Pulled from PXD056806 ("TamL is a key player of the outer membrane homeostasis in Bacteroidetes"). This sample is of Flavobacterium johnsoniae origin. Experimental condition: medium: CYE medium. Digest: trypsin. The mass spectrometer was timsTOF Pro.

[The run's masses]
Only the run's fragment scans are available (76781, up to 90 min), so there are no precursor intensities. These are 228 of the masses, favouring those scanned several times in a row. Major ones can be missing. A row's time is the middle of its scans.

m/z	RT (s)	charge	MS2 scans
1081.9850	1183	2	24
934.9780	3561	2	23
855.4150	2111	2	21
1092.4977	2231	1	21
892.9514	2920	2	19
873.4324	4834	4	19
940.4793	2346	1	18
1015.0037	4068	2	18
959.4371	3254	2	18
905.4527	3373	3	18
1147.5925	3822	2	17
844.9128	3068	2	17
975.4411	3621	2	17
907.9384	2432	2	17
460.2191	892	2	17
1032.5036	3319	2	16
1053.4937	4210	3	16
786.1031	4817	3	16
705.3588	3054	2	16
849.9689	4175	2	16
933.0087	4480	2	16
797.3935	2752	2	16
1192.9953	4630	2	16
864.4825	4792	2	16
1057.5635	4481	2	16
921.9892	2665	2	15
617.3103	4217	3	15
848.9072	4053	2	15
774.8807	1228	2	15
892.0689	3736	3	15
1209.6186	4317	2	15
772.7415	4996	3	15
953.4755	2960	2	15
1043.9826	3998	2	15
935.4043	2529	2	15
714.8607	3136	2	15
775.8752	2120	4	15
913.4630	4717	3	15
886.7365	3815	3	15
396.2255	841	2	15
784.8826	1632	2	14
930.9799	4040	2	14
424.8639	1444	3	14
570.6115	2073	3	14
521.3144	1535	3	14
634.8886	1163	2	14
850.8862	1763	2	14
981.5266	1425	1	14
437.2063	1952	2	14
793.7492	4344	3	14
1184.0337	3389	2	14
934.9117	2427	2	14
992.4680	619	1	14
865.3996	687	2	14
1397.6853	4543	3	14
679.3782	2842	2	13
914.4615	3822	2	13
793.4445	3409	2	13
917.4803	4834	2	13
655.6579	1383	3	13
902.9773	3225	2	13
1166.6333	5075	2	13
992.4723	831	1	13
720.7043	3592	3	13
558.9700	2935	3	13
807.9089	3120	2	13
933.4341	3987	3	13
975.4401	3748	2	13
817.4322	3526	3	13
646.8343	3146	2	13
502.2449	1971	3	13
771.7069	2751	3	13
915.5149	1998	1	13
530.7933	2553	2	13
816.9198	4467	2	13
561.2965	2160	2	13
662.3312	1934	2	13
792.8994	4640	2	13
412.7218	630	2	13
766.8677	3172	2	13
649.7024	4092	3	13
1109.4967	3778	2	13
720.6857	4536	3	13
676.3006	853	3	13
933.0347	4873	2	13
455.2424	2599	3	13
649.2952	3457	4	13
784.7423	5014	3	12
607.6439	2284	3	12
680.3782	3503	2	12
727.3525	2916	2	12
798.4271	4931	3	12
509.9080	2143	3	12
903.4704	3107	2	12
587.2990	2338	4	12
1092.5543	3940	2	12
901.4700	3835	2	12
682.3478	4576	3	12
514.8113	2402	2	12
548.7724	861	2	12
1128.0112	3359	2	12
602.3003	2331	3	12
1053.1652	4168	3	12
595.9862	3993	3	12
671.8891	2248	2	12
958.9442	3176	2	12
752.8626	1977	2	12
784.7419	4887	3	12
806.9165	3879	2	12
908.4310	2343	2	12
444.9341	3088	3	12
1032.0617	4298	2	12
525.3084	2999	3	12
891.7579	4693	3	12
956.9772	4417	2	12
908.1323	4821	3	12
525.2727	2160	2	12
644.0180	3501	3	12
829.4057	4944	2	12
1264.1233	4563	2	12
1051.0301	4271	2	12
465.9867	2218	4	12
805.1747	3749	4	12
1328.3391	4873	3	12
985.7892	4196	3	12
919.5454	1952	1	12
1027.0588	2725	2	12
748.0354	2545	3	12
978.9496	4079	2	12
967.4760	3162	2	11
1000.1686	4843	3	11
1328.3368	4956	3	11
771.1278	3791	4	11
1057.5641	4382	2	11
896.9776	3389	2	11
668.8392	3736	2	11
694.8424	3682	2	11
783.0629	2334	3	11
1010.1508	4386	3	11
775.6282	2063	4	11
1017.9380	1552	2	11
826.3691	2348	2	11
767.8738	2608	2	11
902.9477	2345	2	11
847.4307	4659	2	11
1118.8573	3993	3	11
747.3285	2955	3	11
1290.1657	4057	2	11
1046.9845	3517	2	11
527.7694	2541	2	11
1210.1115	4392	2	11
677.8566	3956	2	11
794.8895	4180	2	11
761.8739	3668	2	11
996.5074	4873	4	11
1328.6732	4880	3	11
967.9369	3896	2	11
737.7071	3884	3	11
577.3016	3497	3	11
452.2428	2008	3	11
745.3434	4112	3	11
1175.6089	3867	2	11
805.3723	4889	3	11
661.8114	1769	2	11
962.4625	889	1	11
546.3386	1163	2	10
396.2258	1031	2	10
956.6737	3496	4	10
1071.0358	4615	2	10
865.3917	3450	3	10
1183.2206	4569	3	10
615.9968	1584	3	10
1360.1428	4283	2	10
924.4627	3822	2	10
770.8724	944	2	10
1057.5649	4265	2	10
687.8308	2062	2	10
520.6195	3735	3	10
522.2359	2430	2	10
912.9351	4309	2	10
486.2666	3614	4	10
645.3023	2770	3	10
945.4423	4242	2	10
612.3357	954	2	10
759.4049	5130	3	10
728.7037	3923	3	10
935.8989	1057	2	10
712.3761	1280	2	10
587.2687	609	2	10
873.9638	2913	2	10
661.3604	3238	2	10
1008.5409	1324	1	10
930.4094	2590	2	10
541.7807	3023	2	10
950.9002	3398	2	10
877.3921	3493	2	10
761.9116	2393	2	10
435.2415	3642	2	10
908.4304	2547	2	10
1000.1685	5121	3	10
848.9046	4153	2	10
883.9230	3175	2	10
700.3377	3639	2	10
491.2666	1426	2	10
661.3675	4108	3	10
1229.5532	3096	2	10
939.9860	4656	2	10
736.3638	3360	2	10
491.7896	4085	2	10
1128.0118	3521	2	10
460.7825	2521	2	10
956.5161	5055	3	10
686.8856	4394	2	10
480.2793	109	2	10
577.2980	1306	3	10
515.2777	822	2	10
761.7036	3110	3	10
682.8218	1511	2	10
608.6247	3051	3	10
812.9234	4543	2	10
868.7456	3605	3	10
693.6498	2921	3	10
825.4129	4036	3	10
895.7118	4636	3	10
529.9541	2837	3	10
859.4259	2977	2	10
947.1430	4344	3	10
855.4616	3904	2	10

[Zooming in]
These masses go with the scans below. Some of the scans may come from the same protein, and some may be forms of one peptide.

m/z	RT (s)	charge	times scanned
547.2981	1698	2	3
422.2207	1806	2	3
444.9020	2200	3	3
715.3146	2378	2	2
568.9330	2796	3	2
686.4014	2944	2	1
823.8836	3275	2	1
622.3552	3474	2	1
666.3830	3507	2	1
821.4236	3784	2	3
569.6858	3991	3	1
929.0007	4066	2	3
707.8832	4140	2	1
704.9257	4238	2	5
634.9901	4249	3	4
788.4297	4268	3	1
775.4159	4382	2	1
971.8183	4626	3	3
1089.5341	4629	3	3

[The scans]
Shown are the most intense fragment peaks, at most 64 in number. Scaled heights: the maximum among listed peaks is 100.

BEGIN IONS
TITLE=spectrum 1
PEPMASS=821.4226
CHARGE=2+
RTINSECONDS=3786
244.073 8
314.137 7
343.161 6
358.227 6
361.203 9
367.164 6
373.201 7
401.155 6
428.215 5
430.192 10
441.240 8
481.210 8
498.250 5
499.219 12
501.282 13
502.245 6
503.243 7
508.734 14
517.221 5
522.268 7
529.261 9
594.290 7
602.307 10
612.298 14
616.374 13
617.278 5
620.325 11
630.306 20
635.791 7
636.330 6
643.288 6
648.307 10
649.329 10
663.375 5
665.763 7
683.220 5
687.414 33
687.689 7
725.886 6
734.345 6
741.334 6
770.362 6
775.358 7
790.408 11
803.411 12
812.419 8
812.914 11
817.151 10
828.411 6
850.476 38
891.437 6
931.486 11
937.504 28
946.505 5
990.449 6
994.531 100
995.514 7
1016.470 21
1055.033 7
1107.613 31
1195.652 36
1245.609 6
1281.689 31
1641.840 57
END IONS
Marked peaks:
- 616.374: y5
- 687.414: y6 +A
- 850.476: y7 +Y
- 937.504: y8 +S
- 994.531: y9 +G
- 1107.613: y10 +L
- 1281.689: y12 +SS
- 343.161: b4-H2O
- 430.192: b5-H2O
- 517.221: b6-H2O
- 630.306: b7-H2O
- 812.419: prec-H2O++
- 812.914: prec-NH3++
- 1641.840: prec
Peptide candidates: {"TGTTSSLGSYANTLIR": "probable"}
From: HlyD family secretion protein (SAMN05444388_101243, A0A1M5G416)

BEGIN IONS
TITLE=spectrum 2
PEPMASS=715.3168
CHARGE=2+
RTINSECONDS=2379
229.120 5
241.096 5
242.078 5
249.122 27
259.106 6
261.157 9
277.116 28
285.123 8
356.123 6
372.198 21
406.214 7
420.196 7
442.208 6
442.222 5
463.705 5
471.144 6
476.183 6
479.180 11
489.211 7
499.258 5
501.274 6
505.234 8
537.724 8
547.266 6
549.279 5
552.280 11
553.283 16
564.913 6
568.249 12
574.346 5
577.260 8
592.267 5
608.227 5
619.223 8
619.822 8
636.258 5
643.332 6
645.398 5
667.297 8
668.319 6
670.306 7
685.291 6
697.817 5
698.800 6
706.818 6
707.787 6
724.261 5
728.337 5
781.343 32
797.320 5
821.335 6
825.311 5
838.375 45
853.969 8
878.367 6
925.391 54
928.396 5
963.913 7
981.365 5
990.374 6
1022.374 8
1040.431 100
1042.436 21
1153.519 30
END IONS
Marked peaks:
- 261.157: y2 +NK
- 552.280: y5 +FSG
- 667.297: y6 +D
- 781.343: y7 +N
- 838.375: y8 +G
- 925.391: y9 +S
- 1040.431: y10 +D
- 1153.519: y11 +I
- 577.260: y11++
- 277.116: b2 +EF
- 505.234: b4 +ID
- 592.267: b5 +S
- 878.367: b8 +GND
- 821.335: y8-NH3
- 568.249: y11-H2O++
- 259.106: b2-H2O
- 372.198: b3-H2O
- 249.122: a2
- 229.120: int. ID
Peptide candidates: {"EFIDSGNDFSGNK": "secure"}
From: TonB-dependent receptor (Fjoh_0423, A5FMW0)

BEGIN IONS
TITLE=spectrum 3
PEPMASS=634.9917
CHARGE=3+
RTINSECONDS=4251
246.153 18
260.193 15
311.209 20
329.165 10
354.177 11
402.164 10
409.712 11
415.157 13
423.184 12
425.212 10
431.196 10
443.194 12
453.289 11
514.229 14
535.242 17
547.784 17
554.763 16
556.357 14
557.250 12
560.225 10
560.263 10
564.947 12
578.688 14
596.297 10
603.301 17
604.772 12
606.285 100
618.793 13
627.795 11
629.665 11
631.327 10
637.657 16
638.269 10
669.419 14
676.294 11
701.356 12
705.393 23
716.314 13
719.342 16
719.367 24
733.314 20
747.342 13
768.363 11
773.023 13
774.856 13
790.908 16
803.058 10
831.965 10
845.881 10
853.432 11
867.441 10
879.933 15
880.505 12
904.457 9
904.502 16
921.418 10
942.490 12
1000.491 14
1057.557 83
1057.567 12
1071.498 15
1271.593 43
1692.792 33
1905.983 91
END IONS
Marked peaks:
- 246.153: y2 +AR
- 535.242: y5 +SSD
- 606.285: y6 +A
- 719.367: y7 +I
- 1057.567: y11
- 676.294: b7
- 733.314: b8 +G
- 1000.491: b11 +IPG
- 1071.498: b12 +A
- 431.196: y4-NH3
- 701.356: y7-H2O
- 942.490: y10-H2O
Peptide candidates: {"VVDSSGMGIPGAIIASSDAR": "probable"}
From: SusC-like TonB-dependent receptor (Fjoh_3525, A5FE36)

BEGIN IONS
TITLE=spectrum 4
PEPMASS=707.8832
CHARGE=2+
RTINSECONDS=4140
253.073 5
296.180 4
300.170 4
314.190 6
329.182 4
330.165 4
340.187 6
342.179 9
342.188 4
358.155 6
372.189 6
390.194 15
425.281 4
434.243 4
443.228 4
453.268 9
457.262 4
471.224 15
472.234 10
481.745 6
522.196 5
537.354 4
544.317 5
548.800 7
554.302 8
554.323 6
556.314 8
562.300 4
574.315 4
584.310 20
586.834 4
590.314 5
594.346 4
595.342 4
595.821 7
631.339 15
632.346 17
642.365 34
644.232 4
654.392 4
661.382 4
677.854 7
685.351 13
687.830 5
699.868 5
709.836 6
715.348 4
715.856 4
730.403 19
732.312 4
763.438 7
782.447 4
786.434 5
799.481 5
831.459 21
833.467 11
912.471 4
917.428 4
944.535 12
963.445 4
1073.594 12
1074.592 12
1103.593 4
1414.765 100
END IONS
Marked peaks:
- 390.194: y3 +ENK
- 574.315: y5 +AI
- 631.339: y6 +G
- 730.403: y7 +V
- 831.459: y8 +T
- 944.535: y9 +I
- 1073.594: y10 +E
- 642.365: y12++ +PI
- 342.188: b3 +MPI
- 471.224: b4 +E
- 584.310: b5 +I
- 685.351: b6 +T
- 912.471: b9 +VGA
- 372.189: y3-H2O
- 556.314: y5-H2O
- 314.190: a3
- 443.228: a4
- 329.182: int. TVGA
- 340.187: int. PIE
- 453.268: int. PIEI
- 457.262: int. IEIT
- 1074.592: y10 13C
Peptide candidates: {"MPIEITVGAIENK": "secure"}
From: HlyD family secretion protein (SAMN05444388_101243, A0A1M5G416)

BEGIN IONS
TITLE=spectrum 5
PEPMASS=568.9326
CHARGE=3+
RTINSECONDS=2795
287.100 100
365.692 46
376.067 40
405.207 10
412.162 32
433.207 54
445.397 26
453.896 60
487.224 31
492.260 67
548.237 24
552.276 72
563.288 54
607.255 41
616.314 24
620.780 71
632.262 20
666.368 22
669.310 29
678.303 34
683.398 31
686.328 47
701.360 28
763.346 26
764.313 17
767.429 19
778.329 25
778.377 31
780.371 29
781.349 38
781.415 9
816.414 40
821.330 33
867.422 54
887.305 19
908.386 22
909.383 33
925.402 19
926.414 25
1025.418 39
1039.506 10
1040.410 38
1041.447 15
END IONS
Against scan 2, the neutral mass is about 275.16 Da heavier. Shared peaks include that scan's y7, y9 and y10. Moved by the same mass: that scan's b2 to 552.276 (b4 here), b5 to 867.422 (b7 here).
Marked peaks:
- 781.349: y7
- 925.402: y9 +SG
- 1040.410: y10 +D
- 405.207: b3 +FKE
- 552.276: b4 +F
- 867.422: b7 +IDS
- 763.346: y7-H2O
- 764.313: y7-NH3
- 821.330: y8-NH3
- 908.386: y9-NH3
Peptide candidates: {"FKEFIDSGNDFSGNK": "probable"}
From: TonB-dependent receptor (Fjoh_0423, A5FMW0)

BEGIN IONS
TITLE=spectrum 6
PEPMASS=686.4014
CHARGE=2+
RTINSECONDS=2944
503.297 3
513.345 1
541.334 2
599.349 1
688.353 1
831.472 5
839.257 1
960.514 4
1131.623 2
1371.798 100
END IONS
Marked peaks:
- 503.297: y5
- 831.472: y9
- 960.514: y10 +E
- 541.334: b5
- 599.349: b13++
- 513.345: a5
- 1371.798: prec
Peptide candidates: {"KLGLEGASITAVGR": "probable"}
From: SusC-like TonB-dependent receptor (Fjoh_4500, A5FBC3)

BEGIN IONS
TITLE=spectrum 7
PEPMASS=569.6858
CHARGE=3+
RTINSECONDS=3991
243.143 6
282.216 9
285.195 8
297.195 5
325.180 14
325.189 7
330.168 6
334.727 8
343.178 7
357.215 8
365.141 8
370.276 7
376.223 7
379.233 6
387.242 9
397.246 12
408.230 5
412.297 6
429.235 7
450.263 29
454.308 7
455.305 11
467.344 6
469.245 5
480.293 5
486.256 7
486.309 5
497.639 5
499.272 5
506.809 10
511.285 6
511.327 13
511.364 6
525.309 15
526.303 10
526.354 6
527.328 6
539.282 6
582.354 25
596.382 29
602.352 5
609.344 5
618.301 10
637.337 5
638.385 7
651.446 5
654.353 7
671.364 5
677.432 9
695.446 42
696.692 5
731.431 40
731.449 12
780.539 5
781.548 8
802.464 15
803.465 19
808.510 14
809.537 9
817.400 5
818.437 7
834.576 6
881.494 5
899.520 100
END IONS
Marked peaks:
- 731.431: y7
- 802.464: y8 +A
- 899.520: y9 +P
- 450.263: y9++
- 506.809: y10++ +I
- 596.382: b6
- 695.446: b7 +V
- 357.215: y3-H2O
- 677.432: b7-H2O
- 480.293: b10-NH3++
- 325.189: int. PAGV
- 330.168: int. TVE
- 397.246: int. SPIV
- 429.235: int. VTVE
Peptide candidates: {"IGKSPIVIPAGVTVEVK": "probable"}
From: Large ribosomal subunit protein uL6 (rplF, A5FN06)

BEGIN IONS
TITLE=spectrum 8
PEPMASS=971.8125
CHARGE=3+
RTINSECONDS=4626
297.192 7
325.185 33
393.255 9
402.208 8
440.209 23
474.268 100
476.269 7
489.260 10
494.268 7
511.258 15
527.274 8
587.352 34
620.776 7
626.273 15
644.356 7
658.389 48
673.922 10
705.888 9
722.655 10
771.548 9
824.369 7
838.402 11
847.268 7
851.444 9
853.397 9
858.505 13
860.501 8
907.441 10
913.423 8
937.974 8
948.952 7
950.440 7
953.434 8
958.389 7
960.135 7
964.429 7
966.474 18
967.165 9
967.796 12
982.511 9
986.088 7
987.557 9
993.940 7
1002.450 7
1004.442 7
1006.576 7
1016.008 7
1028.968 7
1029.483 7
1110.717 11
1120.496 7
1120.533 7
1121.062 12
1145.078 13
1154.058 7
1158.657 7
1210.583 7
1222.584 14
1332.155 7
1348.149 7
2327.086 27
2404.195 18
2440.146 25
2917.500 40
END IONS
Marked peaks:
- 474.268: y4
- 587.352: y5 +L
- 658.389: y6 +A
- 858.505: y8 +SL
- 987.557: y9 +E
- 494.268: y9++
- 511.258: b5
- 626.273: b6 +D
- 953.434: b9 +PET
- 2327.086: b23
- 2440.146: b24 +L
Peptide candidates: {"DAPNIDPETAFNTGNAQGLESLALPTTR": "probable"}
From: SusC-like TonB-dependent receptor (Fjoh_4500, A5FBC3)

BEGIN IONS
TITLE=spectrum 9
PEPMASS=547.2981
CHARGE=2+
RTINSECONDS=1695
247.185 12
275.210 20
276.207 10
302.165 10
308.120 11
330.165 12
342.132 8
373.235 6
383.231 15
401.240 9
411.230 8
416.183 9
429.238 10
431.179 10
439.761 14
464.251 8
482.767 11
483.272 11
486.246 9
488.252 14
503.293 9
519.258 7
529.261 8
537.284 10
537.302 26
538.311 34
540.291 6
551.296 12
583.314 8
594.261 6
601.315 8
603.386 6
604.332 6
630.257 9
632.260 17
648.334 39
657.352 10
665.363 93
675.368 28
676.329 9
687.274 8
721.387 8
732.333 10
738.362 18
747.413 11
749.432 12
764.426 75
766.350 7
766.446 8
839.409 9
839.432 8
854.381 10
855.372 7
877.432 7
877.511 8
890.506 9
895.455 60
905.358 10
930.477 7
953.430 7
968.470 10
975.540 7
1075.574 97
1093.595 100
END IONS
Marked peaks:
- 275.210: y2 +KK
- 537.302: y4 +FD
- 665.363: y5 +Q
- 764.426: y6 +V
- 877.511: y7 +L
- 482.767: y8++ +S
- 330.165: b3 +ESL
- 429.238: b4 +V
- 648.334: y5-NH3
- 747.413: y6-NH3
- 411.230: b4-H2O
- 401.240: a4
- 519.258: int. QFDK
- 483.272: y8++ 13C
Peptide candidates: {"ESLVQFDKK": "secure"}
From: HlyD family secretion protein (SAMN05444388_101243, A0A1M5G416)

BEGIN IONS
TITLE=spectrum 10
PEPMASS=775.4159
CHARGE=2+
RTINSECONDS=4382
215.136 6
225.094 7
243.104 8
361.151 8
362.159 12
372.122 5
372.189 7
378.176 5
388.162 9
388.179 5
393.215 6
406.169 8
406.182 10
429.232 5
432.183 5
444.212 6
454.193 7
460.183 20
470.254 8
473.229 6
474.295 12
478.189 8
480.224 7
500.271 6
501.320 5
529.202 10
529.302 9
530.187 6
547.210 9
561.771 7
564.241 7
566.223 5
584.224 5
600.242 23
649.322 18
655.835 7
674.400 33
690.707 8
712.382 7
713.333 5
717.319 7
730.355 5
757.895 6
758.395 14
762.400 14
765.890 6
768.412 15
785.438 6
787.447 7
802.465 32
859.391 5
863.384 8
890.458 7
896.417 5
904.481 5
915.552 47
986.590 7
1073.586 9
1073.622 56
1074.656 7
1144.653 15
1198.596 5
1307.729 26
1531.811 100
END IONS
Marked peaks:
- 474.295: y4
- 674.400: y6 +SL
- 802.465: y7 +Q
- 915.552: y8 +L
- 986.590: y9 +A
- 1073.622: y10 +S
- 1144.653: y11 +A
- 1307.729: y12 +Y
- 243.104: b2 +QN
- 406.169: b3 +Y
- 564.241: b5 +AS
- 785.438: y7-NH3
- 225.094: b2-H2O
- 388.162: b3-H2O
- 460.183: b4-NH3
- 547.210: b5-NH3
- 730.355: b7-H2O
- 859.391: b8-NH3
- 378.176: a3
- 429.232: int. SLDI
- 444.212: int. QSLD
Peptide candidates: {"QNYASALQSLDIVK": "secure"}
From: HlyD family secretion protein (SAMN05444388_101243, A0A1M5G416)

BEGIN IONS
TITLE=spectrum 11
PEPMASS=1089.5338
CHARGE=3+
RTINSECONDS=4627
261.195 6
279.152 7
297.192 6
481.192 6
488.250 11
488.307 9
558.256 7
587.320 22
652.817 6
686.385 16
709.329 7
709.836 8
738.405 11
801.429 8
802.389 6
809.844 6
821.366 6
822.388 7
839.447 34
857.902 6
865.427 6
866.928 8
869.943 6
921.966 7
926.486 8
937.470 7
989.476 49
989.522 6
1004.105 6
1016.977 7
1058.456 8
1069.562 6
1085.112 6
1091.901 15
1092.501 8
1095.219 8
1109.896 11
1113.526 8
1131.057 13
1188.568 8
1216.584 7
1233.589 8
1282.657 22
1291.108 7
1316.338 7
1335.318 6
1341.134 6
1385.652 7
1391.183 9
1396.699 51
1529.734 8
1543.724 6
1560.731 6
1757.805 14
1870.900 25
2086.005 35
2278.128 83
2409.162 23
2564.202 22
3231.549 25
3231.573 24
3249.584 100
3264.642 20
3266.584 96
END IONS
Marked peaks:
- 488.307: y4
- 738.405: y6 +SY
- 839.447: y7 +T
- 1282.657: y11
- 1396.699: y12 +N
- 2278.128: y20
- 2409.162: y21 +M
- 1233.589: y22++ +G
- 1291.108: y23++ +D
- 488.250: b4
- 587.320: b5 +V
- 686.385: b6 +V
- 989.476: b9 +DGM
- 1529.734: b14
- 1757.805: b16 +NN
- 1870.900: b17 +I
- 2086.005: b19 +NT
- 1131.057: y20-NH3++
- 2564.202: y23-NH3
- 297.192: a3
- 3266.584: prec
- 481.192: int. TSYE
Peptide candidates: {"NPLYVVDGMPTDNINNINTNDITSYEVLK": "secure"}
From: SusC-like TonB-dependent receptor (Fjoh_3525, A5FE36)

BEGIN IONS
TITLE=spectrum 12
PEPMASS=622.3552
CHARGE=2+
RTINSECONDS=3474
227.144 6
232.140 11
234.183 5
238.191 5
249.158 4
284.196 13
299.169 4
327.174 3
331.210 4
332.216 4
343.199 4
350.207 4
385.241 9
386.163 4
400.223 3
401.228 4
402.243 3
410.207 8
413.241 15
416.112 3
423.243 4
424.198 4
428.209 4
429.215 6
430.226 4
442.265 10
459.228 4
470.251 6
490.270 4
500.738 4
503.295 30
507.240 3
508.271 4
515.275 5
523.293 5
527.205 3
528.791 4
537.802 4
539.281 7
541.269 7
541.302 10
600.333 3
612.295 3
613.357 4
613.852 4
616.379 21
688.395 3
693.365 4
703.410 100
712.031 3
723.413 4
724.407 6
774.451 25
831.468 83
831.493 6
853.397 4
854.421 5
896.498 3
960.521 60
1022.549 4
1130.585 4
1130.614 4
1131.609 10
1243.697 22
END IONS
Relative to scan 6, this peptide measures about 128.09 Da lighter. Shared peaks include that scan's y5, y9 and y10. Shifted by that mass: scan 6's b5 to 413.241 (b4 here).
Marked peaks:
- 232.140: y2 +GR
- 331.210: y3 +V
- 402.243: y4 +A
- 503.295: y5 +T
- 616.379: y6 +I
- 703.410: y7 +S
- 774.451: y8 +A
- 831.468: y9 +G
- 960.521: y10 +E
- 1130.614: y12 +GL
- 284.196: b3 +LGL
- 413.241: b4 +E
- 541.302: b6 +GA
- 343.199: y7-H2O++
- 528.791: y11-NH3++
- 523.293: b6-H2O
- 723.413: b8-H2O
- 613.357: prec-H2O++
- 613.852: prec-NH3++
- 1243.697: prec
Peptide candidates: {"LGLEGASITAVGR": "secure"}
From: SusC-like TonB-dependent receptor (Fjoh_4500, A5FBC3)

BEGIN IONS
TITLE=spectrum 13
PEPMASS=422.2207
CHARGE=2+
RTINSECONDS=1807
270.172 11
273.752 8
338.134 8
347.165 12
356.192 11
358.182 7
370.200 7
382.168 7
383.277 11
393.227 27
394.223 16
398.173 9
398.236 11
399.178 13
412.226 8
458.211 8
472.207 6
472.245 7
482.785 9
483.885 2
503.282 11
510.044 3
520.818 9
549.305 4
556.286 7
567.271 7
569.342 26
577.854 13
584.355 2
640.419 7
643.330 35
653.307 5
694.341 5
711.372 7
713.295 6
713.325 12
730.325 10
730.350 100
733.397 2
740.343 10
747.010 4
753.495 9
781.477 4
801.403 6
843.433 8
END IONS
Marked peaks:
- 393.227: y3 +FAR
- 556.286: y4 +Y
- 643.330: y5 +S
- 730.350: y6 +S
- 713.325: y6-NH3
- 843.433: prec
- 338.134: int. SSY
- 398.173: int. SYF
Peptide candidates: {"LSSYFAR": "secure"}
From: SusC-like TonB-dependent receptor (Fjoh_3525, A5FE36)

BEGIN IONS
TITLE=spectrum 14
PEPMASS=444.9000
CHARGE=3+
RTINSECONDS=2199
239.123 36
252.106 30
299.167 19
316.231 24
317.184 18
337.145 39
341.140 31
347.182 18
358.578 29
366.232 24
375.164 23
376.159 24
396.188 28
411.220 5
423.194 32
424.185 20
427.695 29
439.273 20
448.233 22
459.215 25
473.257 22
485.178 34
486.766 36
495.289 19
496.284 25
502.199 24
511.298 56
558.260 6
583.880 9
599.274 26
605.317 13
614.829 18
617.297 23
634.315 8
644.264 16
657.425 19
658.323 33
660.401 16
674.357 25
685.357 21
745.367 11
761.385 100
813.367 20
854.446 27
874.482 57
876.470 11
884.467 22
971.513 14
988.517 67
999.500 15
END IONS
Marked peaks:
- 511.298: y4
- 674.357: y5 +Y
- 761.385: y6 +S
- 874.482: y7 +I
- 988.517: y8 +N
- 459.215: b5
- 971.513: y8-NH3
- 614.829: y11-NH3++
- 502.199: int. SYHN
Peptide candidates: {"SGSLNISYHNLK": "probable"}
From: TonB-dependent receptor (Fjoh_0423, A5FMW0)

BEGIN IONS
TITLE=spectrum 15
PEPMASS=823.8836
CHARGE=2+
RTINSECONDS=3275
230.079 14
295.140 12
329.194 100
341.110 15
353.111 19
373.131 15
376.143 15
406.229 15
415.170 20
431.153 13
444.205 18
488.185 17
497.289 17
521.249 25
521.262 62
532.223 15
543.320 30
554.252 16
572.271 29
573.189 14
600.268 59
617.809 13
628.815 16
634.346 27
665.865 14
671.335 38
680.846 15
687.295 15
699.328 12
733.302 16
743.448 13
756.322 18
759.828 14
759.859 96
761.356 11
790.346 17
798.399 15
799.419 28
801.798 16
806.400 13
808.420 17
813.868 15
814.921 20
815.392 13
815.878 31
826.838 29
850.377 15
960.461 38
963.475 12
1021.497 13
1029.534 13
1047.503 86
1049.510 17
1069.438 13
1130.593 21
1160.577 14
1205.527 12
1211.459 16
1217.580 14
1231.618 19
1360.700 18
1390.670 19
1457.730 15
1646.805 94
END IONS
Marked peaks:
- 406.229: y4
- 521.262: y5 +D
- 634.346: y6 +L
- 960.461: y8 +YY
- 1047.503: y9 +S
- 1160.577: y10 +L
- 759.859: y14++
- 373.131: b4
- 600.268: b7 +GGL
- 687.295: b8 +S
- 572.271: y10-NH3++
- 628.815: y12-H2O++
- 230.079: int. N(deam)GG
Peptide candidates: {"GAEN(deam)GGLSYYLDGTTK": "secure"}
From: SusC-like TonB-dependent receptor (Fjoh_4500, A5FBC3) (or a close relative)

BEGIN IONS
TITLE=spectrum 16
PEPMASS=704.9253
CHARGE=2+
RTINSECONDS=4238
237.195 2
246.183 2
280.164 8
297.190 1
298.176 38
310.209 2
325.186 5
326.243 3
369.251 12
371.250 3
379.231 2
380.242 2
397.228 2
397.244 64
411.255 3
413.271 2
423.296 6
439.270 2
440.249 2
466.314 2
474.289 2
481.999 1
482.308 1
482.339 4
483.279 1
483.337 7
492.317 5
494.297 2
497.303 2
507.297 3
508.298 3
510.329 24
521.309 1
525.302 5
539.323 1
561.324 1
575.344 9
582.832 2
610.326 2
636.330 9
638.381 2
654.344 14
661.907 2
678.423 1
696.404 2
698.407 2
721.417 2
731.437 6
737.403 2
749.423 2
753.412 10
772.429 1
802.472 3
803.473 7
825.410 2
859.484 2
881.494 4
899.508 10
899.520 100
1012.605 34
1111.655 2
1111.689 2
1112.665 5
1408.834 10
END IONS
Compared with scan 7, the neutral mass is about 298.20 Da lighter. The peaks in common include scan 7's y7, y8 and y9. Shifted by that mass: scan 7's b6 to 298.176 (b3 here), b7 to 397.244 (b4 here).
Marked peaks:
- 246.183: y2 +VK
- 474.289: y4 +VE
- 575.344: y5 +T
- 731.437: y7 +GV
- 802.472: y8 +A
- 899.520: y9 +P
- 1012.605: y10 +I
- 1111.689: y11 +V
- 298.176: b3 +SPI
- 397.244: b4 +V
- 510.329: b5 +I
- 678.423: b7 +PA
- 881.494: y9-H2O
- 280.164: b3-H2O
- 379.231: b4-H2O
- 492.317: b5-H2O
- 369.251: a4
- 482.339: a5
- 696.404: prec-NH3++
- 325.186: int. PAGV
- 326.243: int. IVI
- 423.296: int. PIVI
- 525.302: int. PAGVTV
Peptide candidates: {"SPIVIPAGVTVEVK": "secure"}
From: Large ribosomal subunit protein uL6 (rplF, A5FN06)

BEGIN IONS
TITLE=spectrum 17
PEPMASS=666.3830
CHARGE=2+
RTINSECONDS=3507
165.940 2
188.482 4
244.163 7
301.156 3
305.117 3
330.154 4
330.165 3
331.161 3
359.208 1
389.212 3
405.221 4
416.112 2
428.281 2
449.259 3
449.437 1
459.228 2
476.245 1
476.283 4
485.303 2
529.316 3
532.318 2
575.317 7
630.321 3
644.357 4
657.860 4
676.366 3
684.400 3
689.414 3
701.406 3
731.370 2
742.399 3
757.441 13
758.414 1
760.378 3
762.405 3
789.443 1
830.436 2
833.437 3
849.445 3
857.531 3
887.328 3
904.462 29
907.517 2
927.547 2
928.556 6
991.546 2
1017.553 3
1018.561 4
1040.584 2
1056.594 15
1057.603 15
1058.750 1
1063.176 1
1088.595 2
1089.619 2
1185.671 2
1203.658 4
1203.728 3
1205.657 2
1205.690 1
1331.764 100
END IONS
Marked peaks:
- 244.163: y2 +PK
- 428.281: y4 +IA
- 644.357: y6 +TD
- 757.441: y7 +L
- 927.547: y9 +AV
- 1056.594: y10 +E
- 1203.658: y11 +F
- 476.245: b4
- 575.317: b5 +V
- 789.443: b7 +LT
- 904.462: b8 +D
- 1017.553: b9 +I
- 1088.595: b10 +A
- 459.228: b4-NH3
- 657.860: prec-NH3++
- 330.165: int. LTD
- 1018.561: b9 13C
- 1057.603: y10 13C
Peptide candidates: {"KFEAVLTDIAPK": "secure"}
From: HlyD family secretion protein (SAMN05444388_101243, A0A1M5G416)

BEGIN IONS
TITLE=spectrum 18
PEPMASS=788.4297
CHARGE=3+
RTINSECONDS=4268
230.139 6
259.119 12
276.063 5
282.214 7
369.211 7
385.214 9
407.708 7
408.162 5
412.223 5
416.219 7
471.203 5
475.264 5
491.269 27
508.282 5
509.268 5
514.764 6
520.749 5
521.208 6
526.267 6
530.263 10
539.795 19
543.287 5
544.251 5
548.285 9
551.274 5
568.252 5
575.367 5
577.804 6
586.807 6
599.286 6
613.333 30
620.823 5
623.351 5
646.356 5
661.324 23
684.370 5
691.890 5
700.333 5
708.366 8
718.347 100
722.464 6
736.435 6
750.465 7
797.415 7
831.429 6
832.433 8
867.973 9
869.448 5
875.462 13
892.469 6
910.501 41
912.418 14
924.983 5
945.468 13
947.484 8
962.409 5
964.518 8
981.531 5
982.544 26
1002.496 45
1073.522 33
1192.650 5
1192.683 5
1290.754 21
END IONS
Marked peaks:
- 661.324: y6
- 718.347: y7 +G
- 831.429: y8 +L
- 416.219: y8++
- 945.468: y9 +N
- 1002.496: y10 +G
- 1073.522: y11 +A
- 586.807: y12++ +V
- 613.333: b6
- 797.415: b8 +PS
- 910.501: b9 +I
- 981.531: b10 +A
- 1290.754: b13 +PIV
- 530.263: y5-NH3
- 700.333: y7-H2O
- 407.708: y8-NH3++
- 577.804: y12-H2O++
- 964.518: b10-NH3
- 369.211: int. PSIA
Peptide candidates: {"LASLNNPSIAPIVAGNLGNGQNTK": "probable"}
From: SusC-like TonB-dependent receptor (Fjoh_3525, A5FE36)

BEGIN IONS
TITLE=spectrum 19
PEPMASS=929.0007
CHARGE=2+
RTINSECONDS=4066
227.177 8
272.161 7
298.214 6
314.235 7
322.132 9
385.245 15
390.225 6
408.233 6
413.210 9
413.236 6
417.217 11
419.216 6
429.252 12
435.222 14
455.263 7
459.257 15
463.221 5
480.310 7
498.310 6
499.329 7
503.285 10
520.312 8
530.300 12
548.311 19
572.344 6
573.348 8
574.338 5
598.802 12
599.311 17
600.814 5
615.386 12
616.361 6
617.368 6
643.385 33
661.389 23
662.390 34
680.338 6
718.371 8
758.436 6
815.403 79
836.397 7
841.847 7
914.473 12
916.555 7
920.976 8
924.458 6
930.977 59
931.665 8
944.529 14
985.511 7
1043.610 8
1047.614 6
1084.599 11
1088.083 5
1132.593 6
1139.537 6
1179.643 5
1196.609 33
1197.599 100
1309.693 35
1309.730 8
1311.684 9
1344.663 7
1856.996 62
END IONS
Marked peaks:
- 815.403: y8
- 914.473: y9 +V
- 985.511: y10 +A
- 1196.609: y12 +PN
- 598.802: y12++
- 1309.693: y13 +L
- 435.222: b4
- 548.311: b5 +I
- 661.389: b6 +L
- 758.436: b7 +P
- 417.217: b4-H2O
- 530.300: b5-H2O
- 643.385: b6-H2O
- 520.312: a5
- 1856.996: prec
- 272.161: int. ASL
- 385.245: int. ASLI
Peptide candidates: {"YASLILPNAVPTGNSSPR": "probable"}
From: TonB-dependent receptor (Fjoh_0423, A5FMW0)

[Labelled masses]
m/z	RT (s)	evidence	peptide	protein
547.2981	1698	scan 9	ESLVQFDKK	HlyD family secretion protein (A0A1M5G416)
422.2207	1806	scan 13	LSSYFAR	SusC-like TonB-dependent receptor (A5FE36)
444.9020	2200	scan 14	SGSLNISYHNLK	TonB-dependent receptor (A5FMW0)
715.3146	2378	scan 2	EFIDSGNDFSGNK	TonB-dependent receptor (A5FMW0)
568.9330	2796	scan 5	FKEFIDSGNDFSGNK	TonB-dependent receptor (A5FMW0)
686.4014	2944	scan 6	KLGLEGASITAVGR	SusC-like TonB-dependent receptor (A5FBC3)
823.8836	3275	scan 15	GAEN(deam)GGLSYYLDGTTK	SusC-like TonB-dependent receptor (A5FBC3) (or a close relative)
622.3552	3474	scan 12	LGLEGASITAVGR	SusC-like TonB-dependent receptor (A5FBC3)
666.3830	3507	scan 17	KFEAVLTDIAPK	HlyD family secretion protein (A0A1M5G416)
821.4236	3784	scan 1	TGTTSSLGSYANTLIR	HlyD family secretion protein (A0A1M5G416)
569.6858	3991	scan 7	IGKSPIVIPAGVTVEVK	rplF
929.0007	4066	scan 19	YASLILPNAVPTGNSSPR	TonB-dependent receptor (A5FMW0)
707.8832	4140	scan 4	MPIEITVGAIENK	HlyD family secretion protein (A0A1M5G416)
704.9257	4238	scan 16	SPIVIPAGVTVEVK	rplF
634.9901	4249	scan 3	VVDSSGMGIPGAIIASSDAR	SusC-like TonB-dependent receptor (A5FE36)
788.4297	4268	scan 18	LASLNNPSIAPIVAGNLGNGQNTK	SusC-like TonB-dependent receptor (A5FE36)
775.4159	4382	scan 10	QNYASALQSLDIVK	HlyD family secretion protein (A0A1M5G416)
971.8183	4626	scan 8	DAPNIDPETAFNTGNAQGLESLALPTTR	SusC-like TonB-dependent receptor (A5FBC3)
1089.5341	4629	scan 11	NPLYVVDGMPTDNINNINTNDITSYEVLK	SusC-like TonB-dependent receptor (A5FE36)

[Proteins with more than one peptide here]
- Scans 1, 4, 9, 10 and 17: 5 peptides of HlyD family secretion protein (SAMN05444388_101243, A0A1M5G416). These scans cover residues 150-179, 236-260 and 307-315 of its 371 residues.
- Scans 2, 5, 14 and 19: 4 peptides of TonB-dependent receptor (Fjoh_0423, A5FMW0). These scans cover residues 198-209, 566-580 and 659-676 of its 696 residues.
- Scans 3, 11, 13 and 18: 4 peptides of SusC-like TonB-dependent receptor (Fjoh_3525, A5FE36). These scans cover residues 29-48, 174-202, 562-568 and 761-784 of its 1000 residues.
- Scans 6, 8, 12 and 15: 4 peptides of SusC-like TonB-dependent receptor (Fjoh_4500, A5FBC3). These scans cover residues 910-925, 1000-1013 and 1021-1048 of its 1058 residues. 1 of the peptides could also come from a close relative.
- Scans 7 and 16: 2 peptides of Large ribosomal subunit protein uL6 (rplF, A5FN06). These scans cover residues 4-20 of its 180 residues.